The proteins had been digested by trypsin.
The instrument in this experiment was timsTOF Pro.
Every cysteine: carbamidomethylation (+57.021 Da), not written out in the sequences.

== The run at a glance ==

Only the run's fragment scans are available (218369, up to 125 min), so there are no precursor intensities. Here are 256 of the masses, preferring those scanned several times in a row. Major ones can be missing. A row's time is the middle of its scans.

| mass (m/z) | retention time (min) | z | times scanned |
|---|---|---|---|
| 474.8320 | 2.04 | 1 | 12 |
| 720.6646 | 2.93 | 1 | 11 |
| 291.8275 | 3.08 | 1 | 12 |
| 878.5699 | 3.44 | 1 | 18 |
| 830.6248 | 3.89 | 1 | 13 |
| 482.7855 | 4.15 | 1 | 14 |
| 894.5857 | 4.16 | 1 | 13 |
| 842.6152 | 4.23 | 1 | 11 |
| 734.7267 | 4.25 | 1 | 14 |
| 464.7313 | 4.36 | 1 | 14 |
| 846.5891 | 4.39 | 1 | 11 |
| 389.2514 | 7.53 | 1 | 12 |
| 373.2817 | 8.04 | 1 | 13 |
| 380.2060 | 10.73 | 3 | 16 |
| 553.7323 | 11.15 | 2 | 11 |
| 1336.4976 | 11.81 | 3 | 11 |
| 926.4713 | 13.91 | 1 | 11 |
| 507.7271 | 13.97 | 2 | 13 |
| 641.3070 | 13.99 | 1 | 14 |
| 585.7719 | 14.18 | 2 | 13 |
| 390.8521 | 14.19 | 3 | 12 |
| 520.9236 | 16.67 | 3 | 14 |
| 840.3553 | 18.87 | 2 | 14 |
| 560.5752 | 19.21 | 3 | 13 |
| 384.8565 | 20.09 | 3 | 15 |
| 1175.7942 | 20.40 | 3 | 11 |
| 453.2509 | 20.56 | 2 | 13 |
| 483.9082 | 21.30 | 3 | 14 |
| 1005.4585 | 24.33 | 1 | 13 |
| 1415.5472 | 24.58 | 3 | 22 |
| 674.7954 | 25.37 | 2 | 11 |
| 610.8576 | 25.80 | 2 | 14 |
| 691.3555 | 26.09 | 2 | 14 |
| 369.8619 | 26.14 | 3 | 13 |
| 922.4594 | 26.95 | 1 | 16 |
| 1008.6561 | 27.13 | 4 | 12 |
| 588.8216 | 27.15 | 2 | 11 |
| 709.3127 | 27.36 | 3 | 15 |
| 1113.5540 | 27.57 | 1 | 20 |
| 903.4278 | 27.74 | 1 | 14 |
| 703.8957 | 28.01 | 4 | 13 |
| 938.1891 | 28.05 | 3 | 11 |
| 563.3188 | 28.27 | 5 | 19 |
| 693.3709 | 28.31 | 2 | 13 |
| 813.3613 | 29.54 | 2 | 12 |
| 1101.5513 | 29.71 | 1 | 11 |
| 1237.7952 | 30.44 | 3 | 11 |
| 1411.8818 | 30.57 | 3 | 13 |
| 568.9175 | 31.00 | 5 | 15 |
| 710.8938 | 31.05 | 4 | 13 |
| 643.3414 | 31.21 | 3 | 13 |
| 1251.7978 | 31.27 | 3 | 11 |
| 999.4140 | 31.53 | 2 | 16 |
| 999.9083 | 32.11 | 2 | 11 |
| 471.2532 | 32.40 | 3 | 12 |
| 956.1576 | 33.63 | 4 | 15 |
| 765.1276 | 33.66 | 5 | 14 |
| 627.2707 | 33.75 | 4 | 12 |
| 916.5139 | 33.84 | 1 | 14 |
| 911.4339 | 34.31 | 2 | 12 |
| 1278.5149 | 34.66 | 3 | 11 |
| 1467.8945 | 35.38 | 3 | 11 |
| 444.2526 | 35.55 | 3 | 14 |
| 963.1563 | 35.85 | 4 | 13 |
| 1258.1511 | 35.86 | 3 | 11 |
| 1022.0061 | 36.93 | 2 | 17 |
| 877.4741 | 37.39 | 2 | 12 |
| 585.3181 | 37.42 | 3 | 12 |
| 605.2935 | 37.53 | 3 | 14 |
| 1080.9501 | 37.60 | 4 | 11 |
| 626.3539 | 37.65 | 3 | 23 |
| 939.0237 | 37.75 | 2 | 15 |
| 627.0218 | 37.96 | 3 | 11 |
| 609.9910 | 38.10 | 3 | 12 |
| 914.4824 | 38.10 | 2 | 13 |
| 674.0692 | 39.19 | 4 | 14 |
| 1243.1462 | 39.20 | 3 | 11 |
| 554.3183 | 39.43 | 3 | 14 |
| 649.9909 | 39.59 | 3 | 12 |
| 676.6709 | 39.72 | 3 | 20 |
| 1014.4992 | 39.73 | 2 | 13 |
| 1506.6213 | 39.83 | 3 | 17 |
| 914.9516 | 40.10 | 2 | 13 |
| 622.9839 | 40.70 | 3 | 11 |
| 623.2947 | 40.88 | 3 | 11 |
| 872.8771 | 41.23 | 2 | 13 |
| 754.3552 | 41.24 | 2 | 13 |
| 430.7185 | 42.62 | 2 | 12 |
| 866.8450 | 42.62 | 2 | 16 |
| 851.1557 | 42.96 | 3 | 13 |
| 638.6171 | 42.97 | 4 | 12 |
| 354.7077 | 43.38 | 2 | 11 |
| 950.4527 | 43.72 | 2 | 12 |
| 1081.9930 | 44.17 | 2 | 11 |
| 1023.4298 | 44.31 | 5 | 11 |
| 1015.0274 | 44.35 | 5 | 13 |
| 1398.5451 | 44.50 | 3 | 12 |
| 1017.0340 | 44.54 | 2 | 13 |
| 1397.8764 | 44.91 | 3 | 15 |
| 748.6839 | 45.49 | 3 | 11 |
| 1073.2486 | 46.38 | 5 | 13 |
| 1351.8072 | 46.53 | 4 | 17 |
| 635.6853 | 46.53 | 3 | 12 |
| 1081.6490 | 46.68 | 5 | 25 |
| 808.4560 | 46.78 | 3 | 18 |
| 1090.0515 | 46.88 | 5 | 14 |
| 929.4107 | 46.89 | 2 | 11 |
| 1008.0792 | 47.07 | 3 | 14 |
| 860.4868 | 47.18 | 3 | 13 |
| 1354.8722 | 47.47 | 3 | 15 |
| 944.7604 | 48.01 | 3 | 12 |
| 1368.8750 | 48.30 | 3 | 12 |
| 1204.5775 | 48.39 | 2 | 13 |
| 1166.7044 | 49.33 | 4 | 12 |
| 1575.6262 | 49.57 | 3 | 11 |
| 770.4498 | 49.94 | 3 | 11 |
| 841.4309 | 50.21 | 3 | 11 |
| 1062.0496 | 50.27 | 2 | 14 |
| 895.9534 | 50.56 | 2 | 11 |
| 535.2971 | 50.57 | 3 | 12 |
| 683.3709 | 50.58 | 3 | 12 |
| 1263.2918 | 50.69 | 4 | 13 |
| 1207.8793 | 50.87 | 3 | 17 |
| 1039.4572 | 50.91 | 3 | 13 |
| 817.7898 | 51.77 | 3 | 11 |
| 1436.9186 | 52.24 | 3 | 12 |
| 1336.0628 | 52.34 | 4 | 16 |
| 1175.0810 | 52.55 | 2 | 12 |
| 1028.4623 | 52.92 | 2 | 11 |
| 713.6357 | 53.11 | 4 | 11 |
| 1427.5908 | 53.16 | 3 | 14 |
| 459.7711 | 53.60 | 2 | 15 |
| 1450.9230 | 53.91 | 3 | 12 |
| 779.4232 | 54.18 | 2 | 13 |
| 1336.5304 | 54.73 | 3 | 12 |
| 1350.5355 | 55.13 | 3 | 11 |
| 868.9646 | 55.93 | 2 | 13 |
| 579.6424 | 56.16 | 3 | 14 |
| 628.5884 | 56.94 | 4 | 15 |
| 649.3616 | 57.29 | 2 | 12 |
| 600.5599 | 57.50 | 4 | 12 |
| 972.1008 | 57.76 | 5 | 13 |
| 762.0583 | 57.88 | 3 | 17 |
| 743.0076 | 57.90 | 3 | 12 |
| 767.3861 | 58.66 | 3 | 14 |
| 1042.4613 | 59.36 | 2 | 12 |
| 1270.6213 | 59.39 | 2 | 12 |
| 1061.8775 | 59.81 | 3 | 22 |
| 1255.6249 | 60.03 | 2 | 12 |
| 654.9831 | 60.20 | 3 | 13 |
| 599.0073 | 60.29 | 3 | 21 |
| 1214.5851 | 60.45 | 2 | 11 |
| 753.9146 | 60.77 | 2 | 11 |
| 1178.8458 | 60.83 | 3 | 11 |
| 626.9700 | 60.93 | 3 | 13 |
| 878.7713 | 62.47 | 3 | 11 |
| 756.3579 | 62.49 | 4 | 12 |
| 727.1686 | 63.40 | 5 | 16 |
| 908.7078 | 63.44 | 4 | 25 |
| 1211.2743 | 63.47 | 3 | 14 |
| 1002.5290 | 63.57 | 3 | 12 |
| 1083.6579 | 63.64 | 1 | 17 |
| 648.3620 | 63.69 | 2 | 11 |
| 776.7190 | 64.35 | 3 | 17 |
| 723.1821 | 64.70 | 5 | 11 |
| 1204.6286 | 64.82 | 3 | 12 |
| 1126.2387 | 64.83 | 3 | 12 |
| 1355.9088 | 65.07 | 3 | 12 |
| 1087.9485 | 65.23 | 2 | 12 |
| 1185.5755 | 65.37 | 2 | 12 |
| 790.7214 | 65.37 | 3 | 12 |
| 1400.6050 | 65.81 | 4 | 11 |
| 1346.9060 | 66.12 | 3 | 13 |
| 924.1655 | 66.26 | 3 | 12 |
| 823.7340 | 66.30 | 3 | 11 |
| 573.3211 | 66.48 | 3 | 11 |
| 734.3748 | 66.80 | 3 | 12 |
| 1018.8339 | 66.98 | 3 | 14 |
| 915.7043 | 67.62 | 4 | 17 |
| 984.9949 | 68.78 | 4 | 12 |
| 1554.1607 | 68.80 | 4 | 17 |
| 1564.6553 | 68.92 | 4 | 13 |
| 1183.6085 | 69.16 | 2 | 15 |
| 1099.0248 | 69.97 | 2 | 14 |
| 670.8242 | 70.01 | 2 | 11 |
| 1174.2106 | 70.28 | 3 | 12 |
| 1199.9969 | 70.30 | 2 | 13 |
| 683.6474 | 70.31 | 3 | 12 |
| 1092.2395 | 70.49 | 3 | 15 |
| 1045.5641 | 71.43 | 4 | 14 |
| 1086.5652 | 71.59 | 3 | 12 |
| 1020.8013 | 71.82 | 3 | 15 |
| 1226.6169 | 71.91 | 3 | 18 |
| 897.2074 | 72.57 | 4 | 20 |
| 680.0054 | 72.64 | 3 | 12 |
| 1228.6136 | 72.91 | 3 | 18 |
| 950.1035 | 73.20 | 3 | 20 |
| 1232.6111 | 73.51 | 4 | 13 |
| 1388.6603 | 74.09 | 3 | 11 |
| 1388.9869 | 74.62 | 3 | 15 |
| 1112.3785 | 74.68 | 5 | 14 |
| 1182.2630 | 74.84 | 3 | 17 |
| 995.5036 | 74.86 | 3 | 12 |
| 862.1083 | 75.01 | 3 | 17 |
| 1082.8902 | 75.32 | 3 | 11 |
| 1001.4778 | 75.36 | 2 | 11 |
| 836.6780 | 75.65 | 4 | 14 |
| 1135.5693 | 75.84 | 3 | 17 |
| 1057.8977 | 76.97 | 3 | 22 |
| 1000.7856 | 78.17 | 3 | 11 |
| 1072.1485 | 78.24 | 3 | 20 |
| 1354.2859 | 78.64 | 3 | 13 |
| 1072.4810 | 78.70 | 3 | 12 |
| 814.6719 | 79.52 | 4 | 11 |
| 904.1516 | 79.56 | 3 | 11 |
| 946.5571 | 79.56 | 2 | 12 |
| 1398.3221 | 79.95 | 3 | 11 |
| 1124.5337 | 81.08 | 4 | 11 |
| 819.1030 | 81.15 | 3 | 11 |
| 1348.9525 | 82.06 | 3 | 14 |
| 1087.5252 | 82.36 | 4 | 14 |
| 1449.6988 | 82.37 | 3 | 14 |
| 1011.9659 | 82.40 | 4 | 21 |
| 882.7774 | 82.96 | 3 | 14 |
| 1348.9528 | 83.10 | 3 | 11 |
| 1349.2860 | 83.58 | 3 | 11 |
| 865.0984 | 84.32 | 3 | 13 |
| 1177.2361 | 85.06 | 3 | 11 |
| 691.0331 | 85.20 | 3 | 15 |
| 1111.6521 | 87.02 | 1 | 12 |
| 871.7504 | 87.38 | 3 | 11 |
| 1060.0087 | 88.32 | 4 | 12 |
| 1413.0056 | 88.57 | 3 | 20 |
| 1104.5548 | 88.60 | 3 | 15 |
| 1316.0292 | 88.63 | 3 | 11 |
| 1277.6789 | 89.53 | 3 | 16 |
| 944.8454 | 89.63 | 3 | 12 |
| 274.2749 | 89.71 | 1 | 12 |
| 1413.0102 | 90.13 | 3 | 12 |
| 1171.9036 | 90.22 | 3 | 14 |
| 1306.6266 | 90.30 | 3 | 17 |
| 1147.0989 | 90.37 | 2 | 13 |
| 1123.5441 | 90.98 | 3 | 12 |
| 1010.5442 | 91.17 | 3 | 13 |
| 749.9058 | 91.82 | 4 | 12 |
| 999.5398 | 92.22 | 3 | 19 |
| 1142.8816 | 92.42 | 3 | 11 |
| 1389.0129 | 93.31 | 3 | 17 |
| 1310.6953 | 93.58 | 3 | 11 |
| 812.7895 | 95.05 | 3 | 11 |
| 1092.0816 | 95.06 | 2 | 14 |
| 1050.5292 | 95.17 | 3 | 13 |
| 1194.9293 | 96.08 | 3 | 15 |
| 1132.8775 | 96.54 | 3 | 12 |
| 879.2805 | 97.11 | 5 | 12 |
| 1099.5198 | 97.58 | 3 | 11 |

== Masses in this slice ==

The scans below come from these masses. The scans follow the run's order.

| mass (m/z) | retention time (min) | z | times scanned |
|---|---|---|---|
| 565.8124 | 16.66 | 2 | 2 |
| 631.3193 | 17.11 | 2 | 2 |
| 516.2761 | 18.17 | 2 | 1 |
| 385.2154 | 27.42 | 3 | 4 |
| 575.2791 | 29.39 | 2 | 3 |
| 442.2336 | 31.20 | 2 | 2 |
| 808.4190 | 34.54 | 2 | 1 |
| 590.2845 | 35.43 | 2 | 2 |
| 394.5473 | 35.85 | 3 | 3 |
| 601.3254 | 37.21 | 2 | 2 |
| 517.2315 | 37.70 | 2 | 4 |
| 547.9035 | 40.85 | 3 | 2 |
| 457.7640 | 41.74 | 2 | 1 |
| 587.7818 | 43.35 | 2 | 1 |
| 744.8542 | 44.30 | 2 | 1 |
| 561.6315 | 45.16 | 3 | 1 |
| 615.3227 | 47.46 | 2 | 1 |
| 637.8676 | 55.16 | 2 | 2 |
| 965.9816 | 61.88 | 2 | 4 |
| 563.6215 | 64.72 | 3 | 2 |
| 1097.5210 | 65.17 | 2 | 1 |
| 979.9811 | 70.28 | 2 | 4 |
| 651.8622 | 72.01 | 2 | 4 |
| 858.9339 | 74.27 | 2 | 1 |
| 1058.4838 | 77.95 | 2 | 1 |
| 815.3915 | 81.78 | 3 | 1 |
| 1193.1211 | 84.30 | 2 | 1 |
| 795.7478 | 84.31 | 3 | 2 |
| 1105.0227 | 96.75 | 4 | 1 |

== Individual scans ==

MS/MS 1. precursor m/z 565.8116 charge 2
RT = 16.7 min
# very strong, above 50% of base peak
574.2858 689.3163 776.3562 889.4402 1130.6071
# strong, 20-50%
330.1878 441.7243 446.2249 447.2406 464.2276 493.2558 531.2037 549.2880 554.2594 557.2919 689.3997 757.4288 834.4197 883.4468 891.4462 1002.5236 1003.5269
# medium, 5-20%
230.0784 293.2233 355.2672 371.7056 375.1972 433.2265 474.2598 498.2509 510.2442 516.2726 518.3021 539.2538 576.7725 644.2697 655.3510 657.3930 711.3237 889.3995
Suggested sequence: KLLSDQAEAR
Assignment confidence: near certain, 99%
Ion assignments:
m/z 889.4402: y8
m/z 574.2858: y5
m/z 1130.6071: precursor
m/z 776.3562: y7
m/z 689.3163: y6
m/z 557.2919: precursor-17(2+)
m/z 1003.5269: y9+i
m/z 1002.5236: y9
m/z 493.2558: y9-17(2+)
m/z 375.1972: y3
m/z 355.2672: b3

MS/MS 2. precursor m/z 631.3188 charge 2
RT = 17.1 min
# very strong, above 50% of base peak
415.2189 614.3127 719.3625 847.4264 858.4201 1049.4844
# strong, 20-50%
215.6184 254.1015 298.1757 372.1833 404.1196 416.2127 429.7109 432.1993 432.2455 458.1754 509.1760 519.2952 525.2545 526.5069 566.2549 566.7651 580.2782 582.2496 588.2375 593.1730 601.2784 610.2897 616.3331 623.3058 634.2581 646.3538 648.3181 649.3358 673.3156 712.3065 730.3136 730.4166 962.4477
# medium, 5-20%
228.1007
Suggested sequence: IVSENAESGDLK
Assignment confidence: very likely, 90%
Ion assignments:
m/z 1049.4844: y10
m/z 719.3625: y7
m/z 415.2189: y4-17
m/z 614.3127: b6
m/z 648.3181: y6
m/z 566.2549: y11-17(2+)
m/z 432.2455: y4
m/z 962.4477: y9

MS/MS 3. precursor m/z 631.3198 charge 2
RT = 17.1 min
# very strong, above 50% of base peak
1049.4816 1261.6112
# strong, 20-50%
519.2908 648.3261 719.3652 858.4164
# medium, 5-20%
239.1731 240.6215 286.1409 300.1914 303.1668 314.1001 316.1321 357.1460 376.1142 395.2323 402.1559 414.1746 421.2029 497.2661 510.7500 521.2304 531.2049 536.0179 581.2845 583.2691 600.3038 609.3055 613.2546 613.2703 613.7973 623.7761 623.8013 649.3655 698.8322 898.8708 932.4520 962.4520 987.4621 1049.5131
The same precursor as scan 2 and at about the same time. The peaks in common include that scan's y6, y7, y9 and y10.
Suggested sequence: IVSENAESGDLK
Assignment confidence: very likely, 90%
Ion assignments:
m/z 1049.4816: y10
m/z 719.3652: y7
m/z 648.3261: y6
m/z 962.4520: y9
m/z 286.1409: internal GDL
m/z 300.1914: b3

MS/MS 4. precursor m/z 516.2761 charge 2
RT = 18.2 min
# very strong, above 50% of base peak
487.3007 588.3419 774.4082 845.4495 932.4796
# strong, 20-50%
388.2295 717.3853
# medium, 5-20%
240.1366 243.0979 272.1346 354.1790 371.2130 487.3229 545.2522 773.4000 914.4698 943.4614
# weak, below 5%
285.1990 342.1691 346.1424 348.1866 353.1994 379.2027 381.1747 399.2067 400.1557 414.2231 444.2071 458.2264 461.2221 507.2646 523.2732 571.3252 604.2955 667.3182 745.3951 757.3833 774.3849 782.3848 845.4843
Suggested sequence: VSAGETVVNR
Assignment confidence: near certain, 99%
Ion assignments:
m/z 774.4082: y7
m/z 845.4495: y8
m/z 932.4796: y9
m/z 588.3419: y5
m/z 487.3007: y4
m/z 717.3853: y6
m/z 388.2295: y3
m/z 914.4698: y9-18
m/z 272.1346: y2-17
m/z 240.1366: b3-18
m/z 545.2522: b6
m/z 507.2646: precursor-18(2+)
m/z 757.3833: y7-17
m/z 458.2264: y9-17(2+)
m/z 414.2231: y8-18(2+)
m/z 444.2071: b5
m/z 571.3252: y5-17

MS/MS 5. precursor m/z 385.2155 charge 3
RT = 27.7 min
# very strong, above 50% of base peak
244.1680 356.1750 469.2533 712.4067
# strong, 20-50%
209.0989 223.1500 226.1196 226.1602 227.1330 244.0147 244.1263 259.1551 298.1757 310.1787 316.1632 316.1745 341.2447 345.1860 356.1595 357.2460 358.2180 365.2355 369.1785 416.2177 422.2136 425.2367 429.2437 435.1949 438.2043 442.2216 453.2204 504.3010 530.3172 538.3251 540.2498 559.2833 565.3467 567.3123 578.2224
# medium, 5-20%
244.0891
Suggested sequence: TKDPFAHLPK
Assignment confidence: very likely, 85%
Runners-up: something else (long shot, 15%)
Ion assignments:
m/z 244.1680: y2
m/z 469.2533: internal FAHL
m/z 712.4067: y6
m/z 453.2204: internal PFAH
m/z 357.2460: y3
m/z 316.1632: internal PFA
m/z 442.2216: b4
m/z 565.3467: y5
m/z 227.1330: y2-17

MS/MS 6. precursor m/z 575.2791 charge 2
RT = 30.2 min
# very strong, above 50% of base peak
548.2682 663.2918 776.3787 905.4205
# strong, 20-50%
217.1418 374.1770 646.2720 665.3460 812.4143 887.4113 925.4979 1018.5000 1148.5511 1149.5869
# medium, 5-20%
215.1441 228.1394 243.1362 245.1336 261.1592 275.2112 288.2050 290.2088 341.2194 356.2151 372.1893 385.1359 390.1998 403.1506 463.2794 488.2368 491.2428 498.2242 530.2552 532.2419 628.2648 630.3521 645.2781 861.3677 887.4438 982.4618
Suggested sequence: MLELDGTENK
Assignment confidence: toss-up, 50%
Runners-up: MIELDGTENK (toss-up, 50%)
The I/L forms fit the peaks equally well.
Ion assignments, taking the likeliest candidate:
m/z 905.4205: y8
m/z 663.2918: y6
m/z 776.3787: y7
m/z 548.2682: y5
m/z 887.4113: y8-18
m/z 1018.5000: y9
m/z 374.1770: b3
m/z 646.2720: y6-17
m/z 261.1592: y2
m/z 530.2552: y5-18
m/z 645.2781: y6-18
m/z 390.1998: y3
m/z 491.2428: y4
m/z 245.1336: b2
m/z 243.1362: internal LE
m/z 372.1893: y3-18

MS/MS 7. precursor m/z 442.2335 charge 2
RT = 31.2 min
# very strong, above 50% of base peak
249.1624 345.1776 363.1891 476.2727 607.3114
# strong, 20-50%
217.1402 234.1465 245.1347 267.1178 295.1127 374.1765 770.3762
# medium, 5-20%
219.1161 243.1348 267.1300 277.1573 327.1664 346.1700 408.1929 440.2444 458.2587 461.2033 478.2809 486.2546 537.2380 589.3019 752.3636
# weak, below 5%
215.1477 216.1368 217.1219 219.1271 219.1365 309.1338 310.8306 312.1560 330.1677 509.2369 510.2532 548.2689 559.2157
Suggested sequence: LYMELSK
Assignment confidence: very likely, 85%
Runners-up: something else (long shot, 15%)
Ion assignments:
m/z 607.3114: y5
m/z 476.2727: y4
m/z 249.1624: a2
m/z 267.1178: internal YM-28
m/z 770.3762: y6
m/z 295.1127: internal YM
m/z 234.1465: y2
m/z 374.1765: internal MEL
m/z 408.1929: b3
m/z 277.1573: b2
m/z 589.3019: y5-18
m/z 243.1348: internal EL
m/z 537.2380: b4
m/z 461.2033: internal MELS
m/z 458.2587: y4-18
m/z 752.3636: y6-18
m/z 330.1677: internal ELS
m/z 217.1219: y2-17
m/z 216.1368: y2-18
m/z 312.1560: internal ELS-18

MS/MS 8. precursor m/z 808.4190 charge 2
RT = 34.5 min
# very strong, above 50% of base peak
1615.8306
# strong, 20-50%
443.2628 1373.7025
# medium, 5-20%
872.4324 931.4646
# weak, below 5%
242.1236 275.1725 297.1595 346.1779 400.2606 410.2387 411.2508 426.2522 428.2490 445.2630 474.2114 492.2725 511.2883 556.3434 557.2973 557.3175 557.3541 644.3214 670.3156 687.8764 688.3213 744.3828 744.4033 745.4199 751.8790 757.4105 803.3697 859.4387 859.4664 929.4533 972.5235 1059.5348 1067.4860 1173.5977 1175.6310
Suggested sequence: LEKGEAIDGM(ox)IPAQK
Assignment confidence: near certain, 99%
Ion assignments:
m/z 1615.8306: precursor
m/z 443.2628: y4
m/z 1373.7025: y13
m/z 557.2973: b5
m/z 428.2490: b4
m/z 751.8790: y14(2+)
m/z 1059.5348: y10
m/z 410.2387: b4-18
m/z 275.1725: y2
m/z 556.3434: y5
m/z 1173.5977: b11

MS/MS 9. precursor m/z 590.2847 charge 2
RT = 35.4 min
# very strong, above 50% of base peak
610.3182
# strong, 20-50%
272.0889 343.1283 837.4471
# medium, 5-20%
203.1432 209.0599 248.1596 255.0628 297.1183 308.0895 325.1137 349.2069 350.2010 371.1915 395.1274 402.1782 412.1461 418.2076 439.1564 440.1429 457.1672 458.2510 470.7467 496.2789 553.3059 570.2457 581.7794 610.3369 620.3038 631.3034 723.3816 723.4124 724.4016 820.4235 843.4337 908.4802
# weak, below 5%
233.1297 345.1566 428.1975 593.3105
Suggested sequence: (fo)-NEALNNSVYK
Assignment confidence: long shot, 25%
Runners-up: (fo)-NEANLNSVYK (long shot, 10%); something else (likely, 65%)
The peaks leave doubt about the order of one residue pair.
Ion assignments, taking the likeliest candidate:
m/z 610.3182: y5
m/z 343.1283: b3
m/z 272.0889: b2
m/z 837.4471: y7
m/z 820.4235: y7-17
m/z 908.4802: y8
m/z 255.0628: b2-17
m/z 570.2457: b5
m/z 581.7794: precursor-17(2+)
m/z 325.1137: b3-18
m/z 496.2789: y4

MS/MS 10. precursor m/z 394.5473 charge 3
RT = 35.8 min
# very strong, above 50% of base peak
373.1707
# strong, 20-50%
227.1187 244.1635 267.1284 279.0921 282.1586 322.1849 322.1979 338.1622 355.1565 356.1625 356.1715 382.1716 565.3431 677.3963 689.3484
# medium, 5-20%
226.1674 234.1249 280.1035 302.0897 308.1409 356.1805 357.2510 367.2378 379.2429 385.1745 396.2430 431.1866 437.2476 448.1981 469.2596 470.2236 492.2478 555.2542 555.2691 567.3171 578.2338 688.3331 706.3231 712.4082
Relative to scan 5, the neutral mass is about 28.00 Da heavier. Recurring here: that scan's y2, y3, y5 and y6. Shifted by that mass: scan 5's b4 to 470.2236.
Suggested sequence: (fo)-TKDPFAHLPK
Assignment confidence: likely, 80%
Runners-up: T(fo)KDPFAHLPK (long shot, 5%); something else (long shot, 15%)
The peaks do not settle the modification site.
Ion assignments, taking the likeliest candidate:
m/z 373.1707: b3
m/z 322.1849: internal AHL
m/z 356.1715: internal FAH
m/z 244.1635: y2
m/z 565.3431: y5
m/z 355.1565: b3-18
m/z 688.3331: b6
m/z 470.2236: b4
m/z 357.2510: y3
m/z 712.4082: y6

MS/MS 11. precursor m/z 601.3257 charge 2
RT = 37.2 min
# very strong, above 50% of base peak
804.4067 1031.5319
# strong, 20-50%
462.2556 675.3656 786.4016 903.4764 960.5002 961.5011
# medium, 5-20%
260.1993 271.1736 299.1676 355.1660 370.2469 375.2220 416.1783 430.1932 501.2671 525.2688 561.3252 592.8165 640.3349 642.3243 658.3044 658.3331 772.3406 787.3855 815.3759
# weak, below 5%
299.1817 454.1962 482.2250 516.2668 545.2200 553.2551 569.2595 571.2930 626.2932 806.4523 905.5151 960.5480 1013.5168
Suggested sequence: GLAGVENVSDLK
Assignment confidence: near certain, 99%
Ion assignments:
m/z 804.4067: y7
m/z 1031.5319: y10
m/z 462.2556: y4
m/z 675.3656: y6
m/z 961.5011: y9+i
m/z 903.4764: y8
m/z 960.5002: y9
m/z 786.4016: y7-18
m/z 561.3252: y5
m/z 260.1993: y2
m/z 375.2220: y3
m/z 592.8165: precursor-17(2+)
m/z 430.1932: internal ENVS
m/z 416.1783: internal NVSD
m/z 299.1676: b4
m/z 271.1736: a4
m/z 658.3331: y6-17
m/z 787.3855: y7-17
m/z 1013.5168: y10-18
m/z 516.2668: y10(2+)

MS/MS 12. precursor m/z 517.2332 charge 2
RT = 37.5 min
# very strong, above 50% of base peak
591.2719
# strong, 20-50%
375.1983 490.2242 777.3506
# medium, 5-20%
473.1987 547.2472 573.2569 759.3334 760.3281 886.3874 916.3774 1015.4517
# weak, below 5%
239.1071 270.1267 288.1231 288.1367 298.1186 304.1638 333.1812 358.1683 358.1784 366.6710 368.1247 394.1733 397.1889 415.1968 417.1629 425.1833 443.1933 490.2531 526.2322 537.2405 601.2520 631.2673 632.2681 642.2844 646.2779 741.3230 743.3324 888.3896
Suggested sequence: (ac)-VDWTDAER
Assignment confidence: near certain, 99%
Ion assignments:
m/z 591.2719: y5
m/z 777.3506: y6
m/z 375.1983: y3
m/z 490.2242: y4
m/z 760.3281: y6-17
m/z 573.2569: y5-18
m/z 759.3334: y6-18
m/z 473.1987: y4-17
m/z 358.1683: y3-17
m/z 304.1638: y2
m/z 425.1833: b3-18
m/z 415.1968: a3
m/z 443.1933: b3
m/z 526.2322: b4-18
m/z 417.1629: internal TDAE

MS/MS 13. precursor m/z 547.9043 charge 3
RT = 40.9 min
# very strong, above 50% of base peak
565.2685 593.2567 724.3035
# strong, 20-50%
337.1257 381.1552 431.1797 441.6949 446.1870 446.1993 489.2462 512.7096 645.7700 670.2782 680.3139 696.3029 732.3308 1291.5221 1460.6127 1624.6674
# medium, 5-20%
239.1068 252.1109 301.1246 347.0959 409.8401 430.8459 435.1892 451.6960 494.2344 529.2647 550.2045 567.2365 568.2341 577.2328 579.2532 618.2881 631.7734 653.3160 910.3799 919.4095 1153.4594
Suggested sequence: HNHGFMWNEHLGY
Assignment confidence: near certain, 99%
Ion assignments:
m/z 593.2567: b5
m/z 724.3035: b6
m/z 732.3308: y6
m/z 1460.6127: b12
m/z 512.7096: b8(2+)
m/z 446.1870: b4
m/z 645.7700: b10(2+)
m/z 489.2462: y4
m/z 696.3029: a6
m/z 252.1109: b2
m/z 577.2328: b9(2+)
m/z 910.3799: b7
m/z 568.2341: b9-18(2+)
m/z 494.2344: internal NEHL
m/z 618.2881: y5
m/z 239.1068: y2
m/z 1153.4594: b9

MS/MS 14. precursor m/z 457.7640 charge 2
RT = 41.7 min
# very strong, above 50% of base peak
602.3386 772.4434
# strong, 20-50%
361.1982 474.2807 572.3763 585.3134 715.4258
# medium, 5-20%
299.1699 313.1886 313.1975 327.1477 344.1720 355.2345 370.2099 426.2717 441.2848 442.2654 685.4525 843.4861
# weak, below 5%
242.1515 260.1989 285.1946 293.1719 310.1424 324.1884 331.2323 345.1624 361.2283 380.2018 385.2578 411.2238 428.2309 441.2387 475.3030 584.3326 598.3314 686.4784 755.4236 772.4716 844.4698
Suggested sequence: AAGLQIWR
Assignment confidence: near certain, 99%
Ion assignments:
m/z 602.3386: y4
m/z 772.4434: y6
m/z 474.2807: y3
m/z 361.1982: y2
m/z 715.4258: y5
m/z 585.3134: y4-17
m/z 344.1720: y2-17
m/z 843.4861: y7
m/z 313.1886: b4
m/z 299.1699: internal GLQ
m/z 370.2099: internal AGLQ
m/z 355.2345: internal LQI
m/z 584.3326: y4-18
m/z 242.1515: internal LQ
m/z 441.2387: b5
m/z 755.4236: y6-17
m/z 428.2309: internal QIW

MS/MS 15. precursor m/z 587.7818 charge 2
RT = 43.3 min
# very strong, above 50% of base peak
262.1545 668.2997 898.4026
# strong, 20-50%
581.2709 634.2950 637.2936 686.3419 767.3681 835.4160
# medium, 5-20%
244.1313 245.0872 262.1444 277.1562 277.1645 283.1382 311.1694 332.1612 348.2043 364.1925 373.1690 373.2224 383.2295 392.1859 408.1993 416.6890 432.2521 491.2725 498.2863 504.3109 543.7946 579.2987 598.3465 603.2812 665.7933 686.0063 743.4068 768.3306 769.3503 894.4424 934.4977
Suggested sequence: YLMVSGFDSR
Assignment confidence: near certain, 99%
Ion assignments:
m/z 898.4026: y8
m/z 668.2997: y6
m/z 262.1545: y2
m/z 767.3681: y7
m/z 581.2709: y5
m/z 277.1562: b2
m/z 408.1993: b3
m/z 244.1313: internal VSG

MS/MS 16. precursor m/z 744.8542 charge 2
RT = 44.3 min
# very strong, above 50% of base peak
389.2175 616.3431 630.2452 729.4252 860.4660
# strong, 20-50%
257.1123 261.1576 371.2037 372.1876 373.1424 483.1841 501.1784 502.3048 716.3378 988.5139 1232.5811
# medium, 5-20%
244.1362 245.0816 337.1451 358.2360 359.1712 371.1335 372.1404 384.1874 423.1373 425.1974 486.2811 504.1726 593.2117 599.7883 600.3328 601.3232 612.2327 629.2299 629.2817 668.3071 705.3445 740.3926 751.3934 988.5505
Suggested sequence: (fo)-EVDEQMLNIQNK
Assignment confidence: very likely, 90%
Ion assignments:
m/z 729.4252: y6
m/z 616.3431: y5
m/z 860.4660: y7
m/z 389.2175: y3
m/z 257.1123: b2
m/z 371.2037: y3-18
m/z 372.1876: y3-17
m/z 261.1576: y2
m/z 502.3048: y4
m/z 501.1784: b4
m/z 988.5139: y8
m/z 1232.5811: y10
m/z 629.2299: b5
m/z 372.1404: b3
m/z 504.1726: internal DEQM

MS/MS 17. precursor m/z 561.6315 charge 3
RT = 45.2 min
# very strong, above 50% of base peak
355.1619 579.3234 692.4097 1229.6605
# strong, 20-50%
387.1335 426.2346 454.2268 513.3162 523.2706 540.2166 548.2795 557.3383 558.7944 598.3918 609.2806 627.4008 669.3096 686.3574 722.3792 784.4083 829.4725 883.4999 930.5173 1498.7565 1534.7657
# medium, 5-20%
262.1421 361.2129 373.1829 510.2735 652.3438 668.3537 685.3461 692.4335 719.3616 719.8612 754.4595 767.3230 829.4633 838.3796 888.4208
Suggested sequence: QEPVLADTHLYQLR
Assignment confidence: very likely, 95%
Ion assignments:
m/z 579.3234: y4
m/z 355.1619: b3
m/z 1229.6605: y10
m/z 692.4097: y5
m/z 454.2268: b4
m/z 930.5173: y7
m/z 426.2346: a4
m/z 558.7944: y9(2+)
m/z 523.2706: y8(2+)
m/z 829.4633: y6

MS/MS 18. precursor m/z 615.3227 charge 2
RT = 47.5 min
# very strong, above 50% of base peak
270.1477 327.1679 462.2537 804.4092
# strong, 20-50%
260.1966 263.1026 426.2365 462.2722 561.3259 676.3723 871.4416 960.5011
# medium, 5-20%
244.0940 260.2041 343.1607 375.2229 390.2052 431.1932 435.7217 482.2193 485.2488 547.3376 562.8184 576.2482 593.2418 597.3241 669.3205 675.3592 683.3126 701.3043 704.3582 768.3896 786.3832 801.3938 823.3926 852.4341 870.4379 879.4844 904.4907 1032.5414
Relative to scan 11, the neutral mass is about 27.99 Da heavier. Recurring here: that scan's y2, y3, y4, y5, y6, y7 and y9. Moved by the same mass: that scan's b4 to 327.1679.
Suggested sequence: (fo)-GLAGVENVSDLK
Assignment confidence: very likely, 90%
Ion assignments:
m/z 804.4092: y7
m/z 270.1477: b3
m/z 327.1679: b4
m/z 462.2537: y4
m/z 960.5011: y9
m/z 561.3259: y5
m/z 426.2365: b5
m/z 260.1966: y2
m/z 244.0940: internal EN
m/z 375.2229: y3
m/z 669.3205: b7
m/z 768.3896: b8
m/z 343.1607: internal VEN
m/z 675.3592: y6

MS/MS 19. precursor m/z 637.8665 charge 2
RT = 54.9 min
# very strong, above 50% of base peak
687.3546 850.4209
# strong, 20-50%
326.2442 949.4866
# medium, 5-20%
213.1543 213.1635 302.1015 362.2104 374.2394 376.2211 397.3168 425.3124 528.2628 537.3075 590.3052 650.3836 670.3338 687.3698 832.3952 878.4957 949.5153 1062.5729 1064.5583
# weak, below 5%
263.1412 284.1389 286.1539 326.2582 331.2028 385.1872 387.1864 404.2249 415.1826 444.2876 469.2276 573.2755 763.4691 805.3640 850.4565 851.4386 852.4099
Suggested sequence: VLIVYPWTQR
Assignment confidence: very likely, 95%
Ion assignments:
m/z 687.3546: y5
m/z 850.4209: y6
m/z 949.4866: y7
m/z 326.2442: b3
m/z 590.3052: y4
m/z 1062.5729: y8
m/z 670.3338: y5-17
m/z 425.3124: b4
m/z 376.2211: internal IVY
m/z 397.3168: a4
m/z 404.2249: y3
m/z 385.1872: internal PWT
m/z 284.1389: internal PW
m/z 263.1412: internal VY
m/z 286.1539: y2-17
m/z 573.2755: y4-17

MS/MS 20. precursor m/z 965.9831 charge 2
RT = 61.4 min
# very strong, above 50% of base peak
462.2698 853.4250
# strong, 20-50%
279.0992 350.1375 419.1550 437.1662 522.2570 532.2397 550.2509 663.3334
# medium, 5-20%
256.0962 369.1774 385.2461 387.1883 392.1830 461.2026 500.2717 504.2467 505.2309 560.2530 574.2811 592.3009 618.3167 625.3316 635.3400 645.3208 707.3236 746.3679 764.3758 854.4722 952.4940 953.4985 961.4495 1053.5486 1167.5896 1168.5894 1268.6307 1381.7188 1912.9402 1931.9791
Suggested sequence: YDASLITNTVPMYPAFK
Assignment confidence: near certain, 99%
Ion assignments:
m/z 853.4250: y7
m/z 462.2698: y4
m/z 532.2397: b5-18
m/z 550.2509: b5
m/z 350.1375: b3
m/z 663.3334: b6
m/z 419.1550: b4-18
m/z 522.2570: a5
m/z 279.0992: b2
m/z 437.1662: b4
m/z 1268.6307: y11
m/z 387.1883: internal DASL
m/z 625.3316: y5
m/z 645.3208: b6-18
m/z 635.3400: a6
m/z 764.3758: b7
m/z 1053.5486: y9
m/z 707.3236: internal PMYPAF
m/z 746.3679: b7-18
m/z 560.2530: internal PMYPA
m/z 952.4940: y8
m/z 1381.7188: y12
m/z 961.4495: b9-18
m/z 385.2461: internal ASLI
m/z 1167.5896: y10

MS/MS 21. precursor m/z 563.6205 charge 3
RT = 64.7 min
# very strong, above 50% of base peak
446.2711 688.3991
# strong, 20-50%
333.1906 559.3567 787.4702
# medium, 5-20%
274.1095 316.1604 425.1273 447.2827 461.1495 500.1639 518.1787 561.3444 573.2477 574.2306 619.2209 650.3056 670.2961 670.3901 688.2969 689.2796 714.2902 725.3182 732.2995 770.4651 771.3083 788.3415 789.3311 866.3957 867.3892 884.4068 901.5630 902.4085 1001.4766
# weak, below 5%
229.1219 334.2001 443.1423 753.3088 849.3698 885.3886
Suggested sequence: GLGTDEDTLVEILASR
Assignment confidence: very likely, 90%
Ion assignments:
m/z 688.3991: y6
m/z 446.2711: y4
m/z 787.4702: y7
m/z 333.1906: y3
m/z 559.3567: y5
m/z 771.3083: b8-18
m/z 902.4085: b9
m/z 789.3311: b8
m/z 884.4068: b9-18
m/z 670.3901: y6-18
m/z 461.1495: internal TDED
m/z 1001.4766: b10
m/z 573.2477: b6
m/z 316.1604: y3-17

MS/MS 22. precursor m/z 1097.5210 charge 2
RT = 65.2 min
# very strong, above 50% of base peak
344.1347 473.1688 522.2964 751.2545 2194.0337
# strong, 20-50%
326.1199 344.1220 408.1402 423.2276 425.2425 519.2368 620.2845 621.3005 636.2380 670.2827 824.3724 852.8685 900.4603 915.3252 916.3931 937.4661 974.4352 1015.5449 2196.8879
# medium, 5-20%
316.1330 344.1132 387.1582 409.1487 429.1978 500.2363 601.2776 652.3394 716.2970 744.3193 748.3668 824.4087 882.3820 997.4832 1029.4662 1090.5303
Suggested sequence: not identified

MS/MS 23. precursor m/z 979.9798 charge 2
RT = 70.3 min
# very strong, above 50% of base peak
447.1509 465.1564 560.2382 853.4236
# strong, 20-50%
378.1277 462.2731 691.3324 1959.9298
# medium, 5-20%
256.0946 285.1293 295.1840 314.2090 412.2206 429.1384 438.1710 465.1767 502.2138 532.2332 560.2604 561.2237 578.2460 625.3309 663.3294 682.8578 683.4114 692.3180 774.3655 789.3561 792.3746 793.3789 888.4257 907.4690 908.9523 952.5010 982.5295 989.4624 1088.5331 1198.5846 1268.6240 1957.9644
Relative to scan 20, this peptide measures about 27.99 Da heavier. The peaks in common include that scan's y4, y5, y7, y8 and y11. Shifted by that mass: scan 20's b3 to 378.1277, b4 to 465.1564, b5 to 578.2460, b6 to 691.3324, b7 to 792.3746.
Suggested sequence: (fo)-YDASLITNTVPMYPAFK
Assignment confidence: very likely, 90%
Ion assignments:
m/z 447.1509: b4-18
m/z 853.4236: y7
m/z 560.2382: b5-18
m/z 465.1564: b4
m/z 462.2731: y4
m/z 378.1277: b3
m/z 691.3324: b6
m/z 625.3309: y5
m/z 952.5010: y8
m/z 578.2460: b5
m/z 792.3746: b7
m/z 663.3294: a6
m/z 314.2090: internal SLI
m/z 888.4257: b8-18
m/z 682.8578: y12-17(2+)
m/z 1088.5331: b10-18
m/z 412.2206: internal NTVP
m/z 774.3655: b7-18
m/z 989.4624: b9-18
m/z 1268.6240: y11

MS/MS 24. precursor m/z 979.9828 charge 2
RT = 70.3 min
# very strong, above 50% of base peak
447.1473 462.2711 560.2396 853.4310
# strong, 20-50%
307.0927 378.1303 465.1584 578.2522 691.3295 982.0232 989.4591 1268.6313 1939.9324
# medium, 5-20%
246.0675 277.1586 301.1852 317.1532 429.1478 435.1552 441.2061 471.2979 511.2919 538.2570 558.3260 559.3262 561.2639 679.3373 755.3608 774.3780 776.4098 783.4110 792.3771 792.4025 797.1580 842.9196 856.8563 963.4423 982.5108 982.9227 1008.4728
The same precursor as scan 23 and at about the same time. The peaks in common include scan 23's b3, b4, b5, b6, b7, y4, y7 and y11.
Suggested sequence: (fo)-YDASLITNTVPMYPAFK
Assignment confidence: very likely, 90%
Ion assignments:
m/z 447.1473: b4-18
m/z 560.2396: b5-18
m/z 462.2711: y4
m/z 853.4310: y7
m/z 691.3295: b6
m/z 307.0927: b2
m/z 1268.6313: y11
m/z 465.1584: b4
m/z 378.1303: b3
m/z 578.2522: b5
m/z 989.4591: b9-18
m/z 792.3771: b7
m/z 277.1586: y2-17

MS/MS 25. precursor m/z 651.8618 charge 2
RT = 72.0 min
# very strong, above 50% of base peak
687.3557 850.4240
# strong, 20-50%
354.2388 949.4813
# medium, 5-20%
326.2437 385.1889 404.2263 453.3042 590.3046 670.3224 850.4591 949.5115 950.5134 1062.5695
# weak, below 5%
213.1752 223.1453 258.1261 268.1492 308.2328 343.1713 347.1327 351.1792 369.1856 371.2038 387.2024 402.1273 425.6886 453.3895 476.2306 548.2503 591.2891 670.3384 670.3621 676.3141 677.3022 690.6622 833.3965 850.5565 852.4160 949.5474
Relative to scan 19, this peptide measures about 27.99 Da heavier. Shared peaks include scan 19's y3, y4, y5, y6, y7 and y8. Moved by the same mass: that scan's b3 to 354.2388, b4 to 453.3042.
Suggested sequence: (fo)-VLIVYPWTQR
Assignment confidence: very likely, 90%
Ion assignments:
m/z 687.3557: y5
m/z 850.4240: y6
m/z 354.2388: b3
m/z 949.4813: y7
m/z 453.3042: b4
m/z 590.3046: y4
m/z 326.2437: a3
m/z 404.2263: y3
m/z 1062.5695: y8
m/z 385.1889: internal PWT
m/z 833.3965: y6-17
m/z 670.3384: y5-17
m/z 387.2024: y3-17
m/z 548.2503: internal YPWT
m/z 223.1453: b2-18

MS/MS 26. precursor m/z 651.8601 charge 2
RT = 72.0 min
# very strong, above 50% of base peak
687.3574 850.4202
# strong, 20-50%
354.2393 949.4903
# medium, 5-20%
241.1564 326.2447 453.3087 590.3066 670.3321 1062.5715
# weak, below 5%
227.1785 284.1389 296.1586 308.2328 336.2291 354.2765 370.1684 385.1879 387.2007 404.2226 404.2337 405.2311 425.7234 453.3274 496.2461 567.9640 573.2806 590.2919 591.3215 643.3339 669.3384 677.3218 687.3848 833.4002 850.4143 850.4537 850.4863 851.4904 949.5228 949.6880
The same precursor as scan 25 and at about the same time. Recurring here: that scan's b3, b4, y3, y4, y5, y6, y7 and y8.
Suggested sequence: (fo)-VLIVYPWTQR
Assignment confidence: very likely, 90%
Ion assignments:
m/z 687.3574: y5
m/z 850.4202: y6
m/z 949.4903: y7
m/z 354.2393: b3
m/z 326.2447: a3
m/z 241.1564: b2
m/z 453.3087: b4
m/z 670.3321: y5-17
m/z 1062.5715: y8
m/z 590.3066: y4
m/z 833.4002: y6-17
m/z 387.2007: y3-17
m/z 573.2806: y4-17
m/z 669.3384: y5-18
m/z 404.2226: y3
m/z 385.1879: internal PWT
m/z 336.2291: b3-18
m/z 284.1389: internal PW

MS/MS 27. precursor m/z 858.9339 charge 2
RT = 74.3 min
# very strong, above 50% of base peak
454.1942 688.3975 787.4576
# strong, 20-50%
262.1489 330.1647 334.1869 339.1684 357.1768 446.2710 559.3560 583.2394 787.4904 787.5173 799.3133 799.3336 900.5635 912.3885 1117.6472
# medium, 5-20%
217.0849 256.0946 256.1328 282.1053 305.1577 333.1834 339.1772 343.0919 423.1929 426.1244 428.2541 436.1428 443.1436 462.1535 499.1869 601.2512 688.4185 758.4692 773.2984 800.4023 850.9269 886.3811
Compared with scan 21, this peptide measures about 28.01 Da heavier. The peaks in common include that scan's y3, y4, y5, y6 and y7. Shifted by that mass: scan 21's b6 to 601.2512.
Suggested sequence: (fo)-GLGTDEDTLVEILASR
Assignment confidence: very likely, 90%
Ion assignments:
m/z 787.4576: y7
m/z 454.1942: b5-18
m/z 688.3975: y6
m/z 559.3560: y5
m/z 799.3133: b8-18
m/z 900.5635: y8
m/z 446.2710: y4
m/z 912.3885: b9-18
m/z 357.1768: b4
m/z 339.1684: b4-18
m/z 262.1489: y2
m/z 330.1647: internal DTL
m/z 583.2394: b6-18
m/z 601.2512: b6
m/z 333.1834: y3
m/z 428.2541: y4-18
m/z 256.1328: b3

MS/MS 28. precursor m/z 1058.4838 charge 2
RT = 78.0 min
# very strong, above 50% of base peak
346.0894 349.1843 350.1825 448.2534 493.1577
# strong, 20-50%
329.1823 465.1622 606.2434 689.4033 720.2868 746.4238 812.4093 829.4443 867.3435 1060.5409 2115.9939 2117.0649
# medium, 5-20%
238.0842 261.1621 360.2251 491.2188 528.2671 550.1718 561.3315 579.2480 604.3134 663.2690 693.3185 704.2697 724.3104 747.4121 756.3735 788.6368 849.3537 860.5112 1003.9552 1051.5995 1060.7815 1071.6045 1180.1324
Suggested sequence: DDDFLGGFECTLGQIVSSK(fo)
Assignment confidence: toss-up, 40%
Runners-up: something else (toss-up, 60%)
Ion assignments:
m/z 346.0894: b3
m/z 493.1577: b4
m/z 812.4093: y15(2+)
m/z 606.2434: b5
m/z 465.1622: a4
m/z 720.2868: b7
m/z 663.2690: b6
m/z 491.2188: internal DDFL
m/z 561.3315: y5

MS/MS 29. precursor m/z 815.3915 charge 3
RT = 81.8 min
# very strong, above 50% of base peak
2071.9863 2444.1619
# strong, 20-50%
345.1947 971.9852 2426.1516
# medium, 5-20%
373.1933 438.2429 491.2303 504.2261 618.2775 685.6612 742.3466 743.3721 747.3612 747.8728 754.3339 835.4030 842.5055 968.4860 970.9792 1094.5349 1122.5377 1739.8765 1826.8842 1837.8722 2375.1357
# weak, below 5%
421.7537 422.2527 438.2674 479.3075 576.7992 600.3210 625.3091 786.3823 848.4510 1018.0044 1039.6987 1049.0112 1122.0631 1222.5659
Suggested sequence: AMGIMNSFVNDIFERIAGESSR
Assignment confidence: very likely, 90%
Ion assignments:
m/z 2444.1619: precursor
m/z 2071.9863: y18
m/z 345.1947: a4
m/z 970.9792: y17(2+)
m/z 1826.8842: y16
m/z 373.1933: b4
m/z 1739.8765: y15
m/z 618.2775: b6
m/z 504.2261: b5
m/z 438.2429: y8(2+)
m/z 747.3612: y13(2+)

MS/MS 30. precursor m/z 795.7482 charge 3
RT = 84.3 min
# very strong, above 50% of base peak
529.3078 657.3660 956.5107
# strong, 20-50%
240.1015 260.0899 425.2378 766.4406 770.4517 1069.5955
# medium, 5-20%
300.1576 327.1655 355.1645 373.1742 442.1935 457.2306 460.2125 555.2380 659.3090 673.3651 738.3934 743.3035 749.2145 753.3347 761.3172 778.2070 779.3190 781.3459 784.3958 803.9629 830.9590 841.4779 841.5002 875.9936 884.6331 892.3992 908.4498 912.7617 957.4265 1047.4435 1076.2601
Suggested sequence: DGSIATSM(ox)PVLDLIDAIQPGSIR
Assignment confidence: very likely, 90%
Ion assignments:
m/z 529.3078: y5
m/z 956.5107: y9
m/z 657.3660: y6
m/z 770.4517: y7
m/z 260.0899: b3
m/z 425.2378: internal PVLD
m/z 1069.5955: y10
m/z 738.3934: y21(3+)
m/z 803.9629: y15(2+)
m/z 779.3190: b8
m/z 355.1645: b4-18
m/z 373.1742: b4
m/z 761.3172: b8-18
m/z 957.4265: b10-18
m/z 841.4779: y8
m/z 457.2306: internal DLID

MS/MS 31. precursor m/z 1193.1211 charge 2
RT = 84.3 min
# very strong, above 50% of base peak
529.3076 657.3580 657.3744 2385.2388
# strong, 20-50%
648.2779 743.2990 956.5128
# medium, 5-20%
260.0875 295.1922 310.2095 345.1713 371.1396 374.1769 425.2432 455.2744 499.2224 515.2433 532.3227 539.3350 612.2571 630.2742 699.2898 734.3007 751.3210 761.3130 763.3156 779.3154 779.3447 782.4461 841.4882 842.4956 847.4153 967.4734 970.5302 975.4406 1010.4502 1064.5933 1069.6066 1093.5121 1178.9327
Same neutral mass as scan 30, in a different charge state and at about the same time. The peaks in common include scan 30's b3, b8, y5, y6, y8, y9 and y10.
Suggested sequence: DGSIATSM(ox)PVLDLIDAIQPGSIR
Assignment confidence: very likely, 90%
Ion assignments:
m/z 2385.2388: precursor
m/z 529.3076: y5
m/z 657.3744: y6
m/z 956.5128: y9
m/z 761.3130: b8-18
m/z 975.4406: b10
m/z 260.0875: b3
m/z 842.4956: y8+i
m/z 779.3154: b8
m/z 841.4882: y8
m/z 1069.6066: y10
m/z 310.2095: internal PVL

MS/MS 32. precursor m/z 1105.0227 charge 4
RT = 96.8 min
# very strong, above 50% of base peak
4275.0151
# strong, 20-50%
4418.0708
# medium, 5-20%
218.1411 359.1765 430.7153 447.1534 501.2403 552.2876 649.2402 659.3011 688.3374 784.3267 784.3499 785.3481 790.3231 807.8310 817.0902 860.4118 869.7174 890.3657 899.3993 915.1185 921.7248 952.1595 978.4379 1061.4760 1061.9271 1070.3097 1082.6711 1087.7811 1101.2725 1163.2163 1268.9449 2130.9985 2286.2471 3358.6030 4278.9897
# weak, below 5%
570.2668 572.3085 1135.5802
Suggested sequence: AAPFNNWMEGAMEDLQDMFIVHNIEEIQGLITAHEQFK
Assignment confidence: toss-up, 60%
Runners-up: something else (toss-up, 40%)
Ion assignments:
m/z 4275.0151: y36
m/z 784.3499: b7-17
m/z 501.2403: b5
m/z 447.1534: internal AMED
m/z 860.4118: y7
m/z 688.3374: y5
m/z 430.7153: y7(2+)
m/z 572.3085: y10(2+)

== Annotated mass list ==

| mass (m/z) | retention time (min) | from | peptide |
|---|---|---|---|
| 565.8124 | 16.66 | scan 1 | KLLSDQAEAR |
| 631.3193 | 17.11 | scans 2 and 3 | IVSENAESGDLK |
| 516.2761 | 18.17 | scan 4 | VSAGETVVNR |
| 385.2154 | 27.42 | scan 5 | TKDPFAHLPK |
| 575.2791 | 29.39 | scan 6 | MLELDGTENK (I or L uncertain) |
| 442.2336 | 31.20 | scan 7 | LYMELSK |
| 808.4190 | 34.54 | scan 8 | LEKGEAIDGM(ox)IPAQK |
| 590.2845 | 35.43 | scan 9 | (fo)-NEALNNSVYK (only a guess) |
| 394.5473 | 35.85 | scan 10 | (fo)-TKDPFAHLPK (site uncertain) |
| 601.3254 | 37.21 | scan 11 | GLAGVENVSDLK |
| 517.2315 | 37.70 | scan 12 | (ac)-VDWTDAER |
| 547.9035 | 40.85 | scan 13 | HNHGFMWNEHLGY |
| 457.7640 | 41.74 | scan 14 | AAGLQIWR |
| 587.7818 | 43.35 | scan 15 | YLMVSGFDSR |
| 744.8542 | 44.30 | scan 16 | (fo)-EVDEQMLNIQNK |
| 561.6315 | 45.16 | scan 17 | QEPVLADTHLYQLR |
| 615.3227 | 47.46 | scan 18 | (fo)-GLAGVENVSDLK |
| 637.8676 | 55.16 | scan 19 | VLIVYPWTQR |
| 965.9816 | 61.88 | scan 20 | YDASLITNTVPMYPAFK |
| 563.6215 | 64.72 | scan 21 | GLGTDEDTLVEILASR |
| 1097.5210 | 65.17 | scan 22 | not assigned |
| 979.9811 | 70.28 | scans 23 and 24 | (fo)-YDASLITNTVPMYPAFK |
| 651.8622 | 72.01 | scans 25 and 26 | (fo)-VLIVYPWTQR |
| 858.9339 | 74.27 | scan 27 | (fo)-GLGTDEDTLVEILASR |
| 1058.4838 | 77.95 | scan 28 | DDDFLGGFECTLGQIVSSK(fo) (only a guess) |
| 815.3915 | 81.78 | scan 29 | AMGIMNSFVNDIFERIAGESSR |
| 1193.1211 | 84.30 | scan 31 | DGSIATSM(ox)PVLDLIDAIQPGSIR |
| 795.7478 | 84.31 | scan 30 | DGSIATSM(ox)PVLDLIDAIQPGSIR |
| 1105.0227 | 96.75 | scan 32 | AAPFNNWMEGAMEDLQDMFIVHNIEEIQGLITAHEQFK (uncertain) |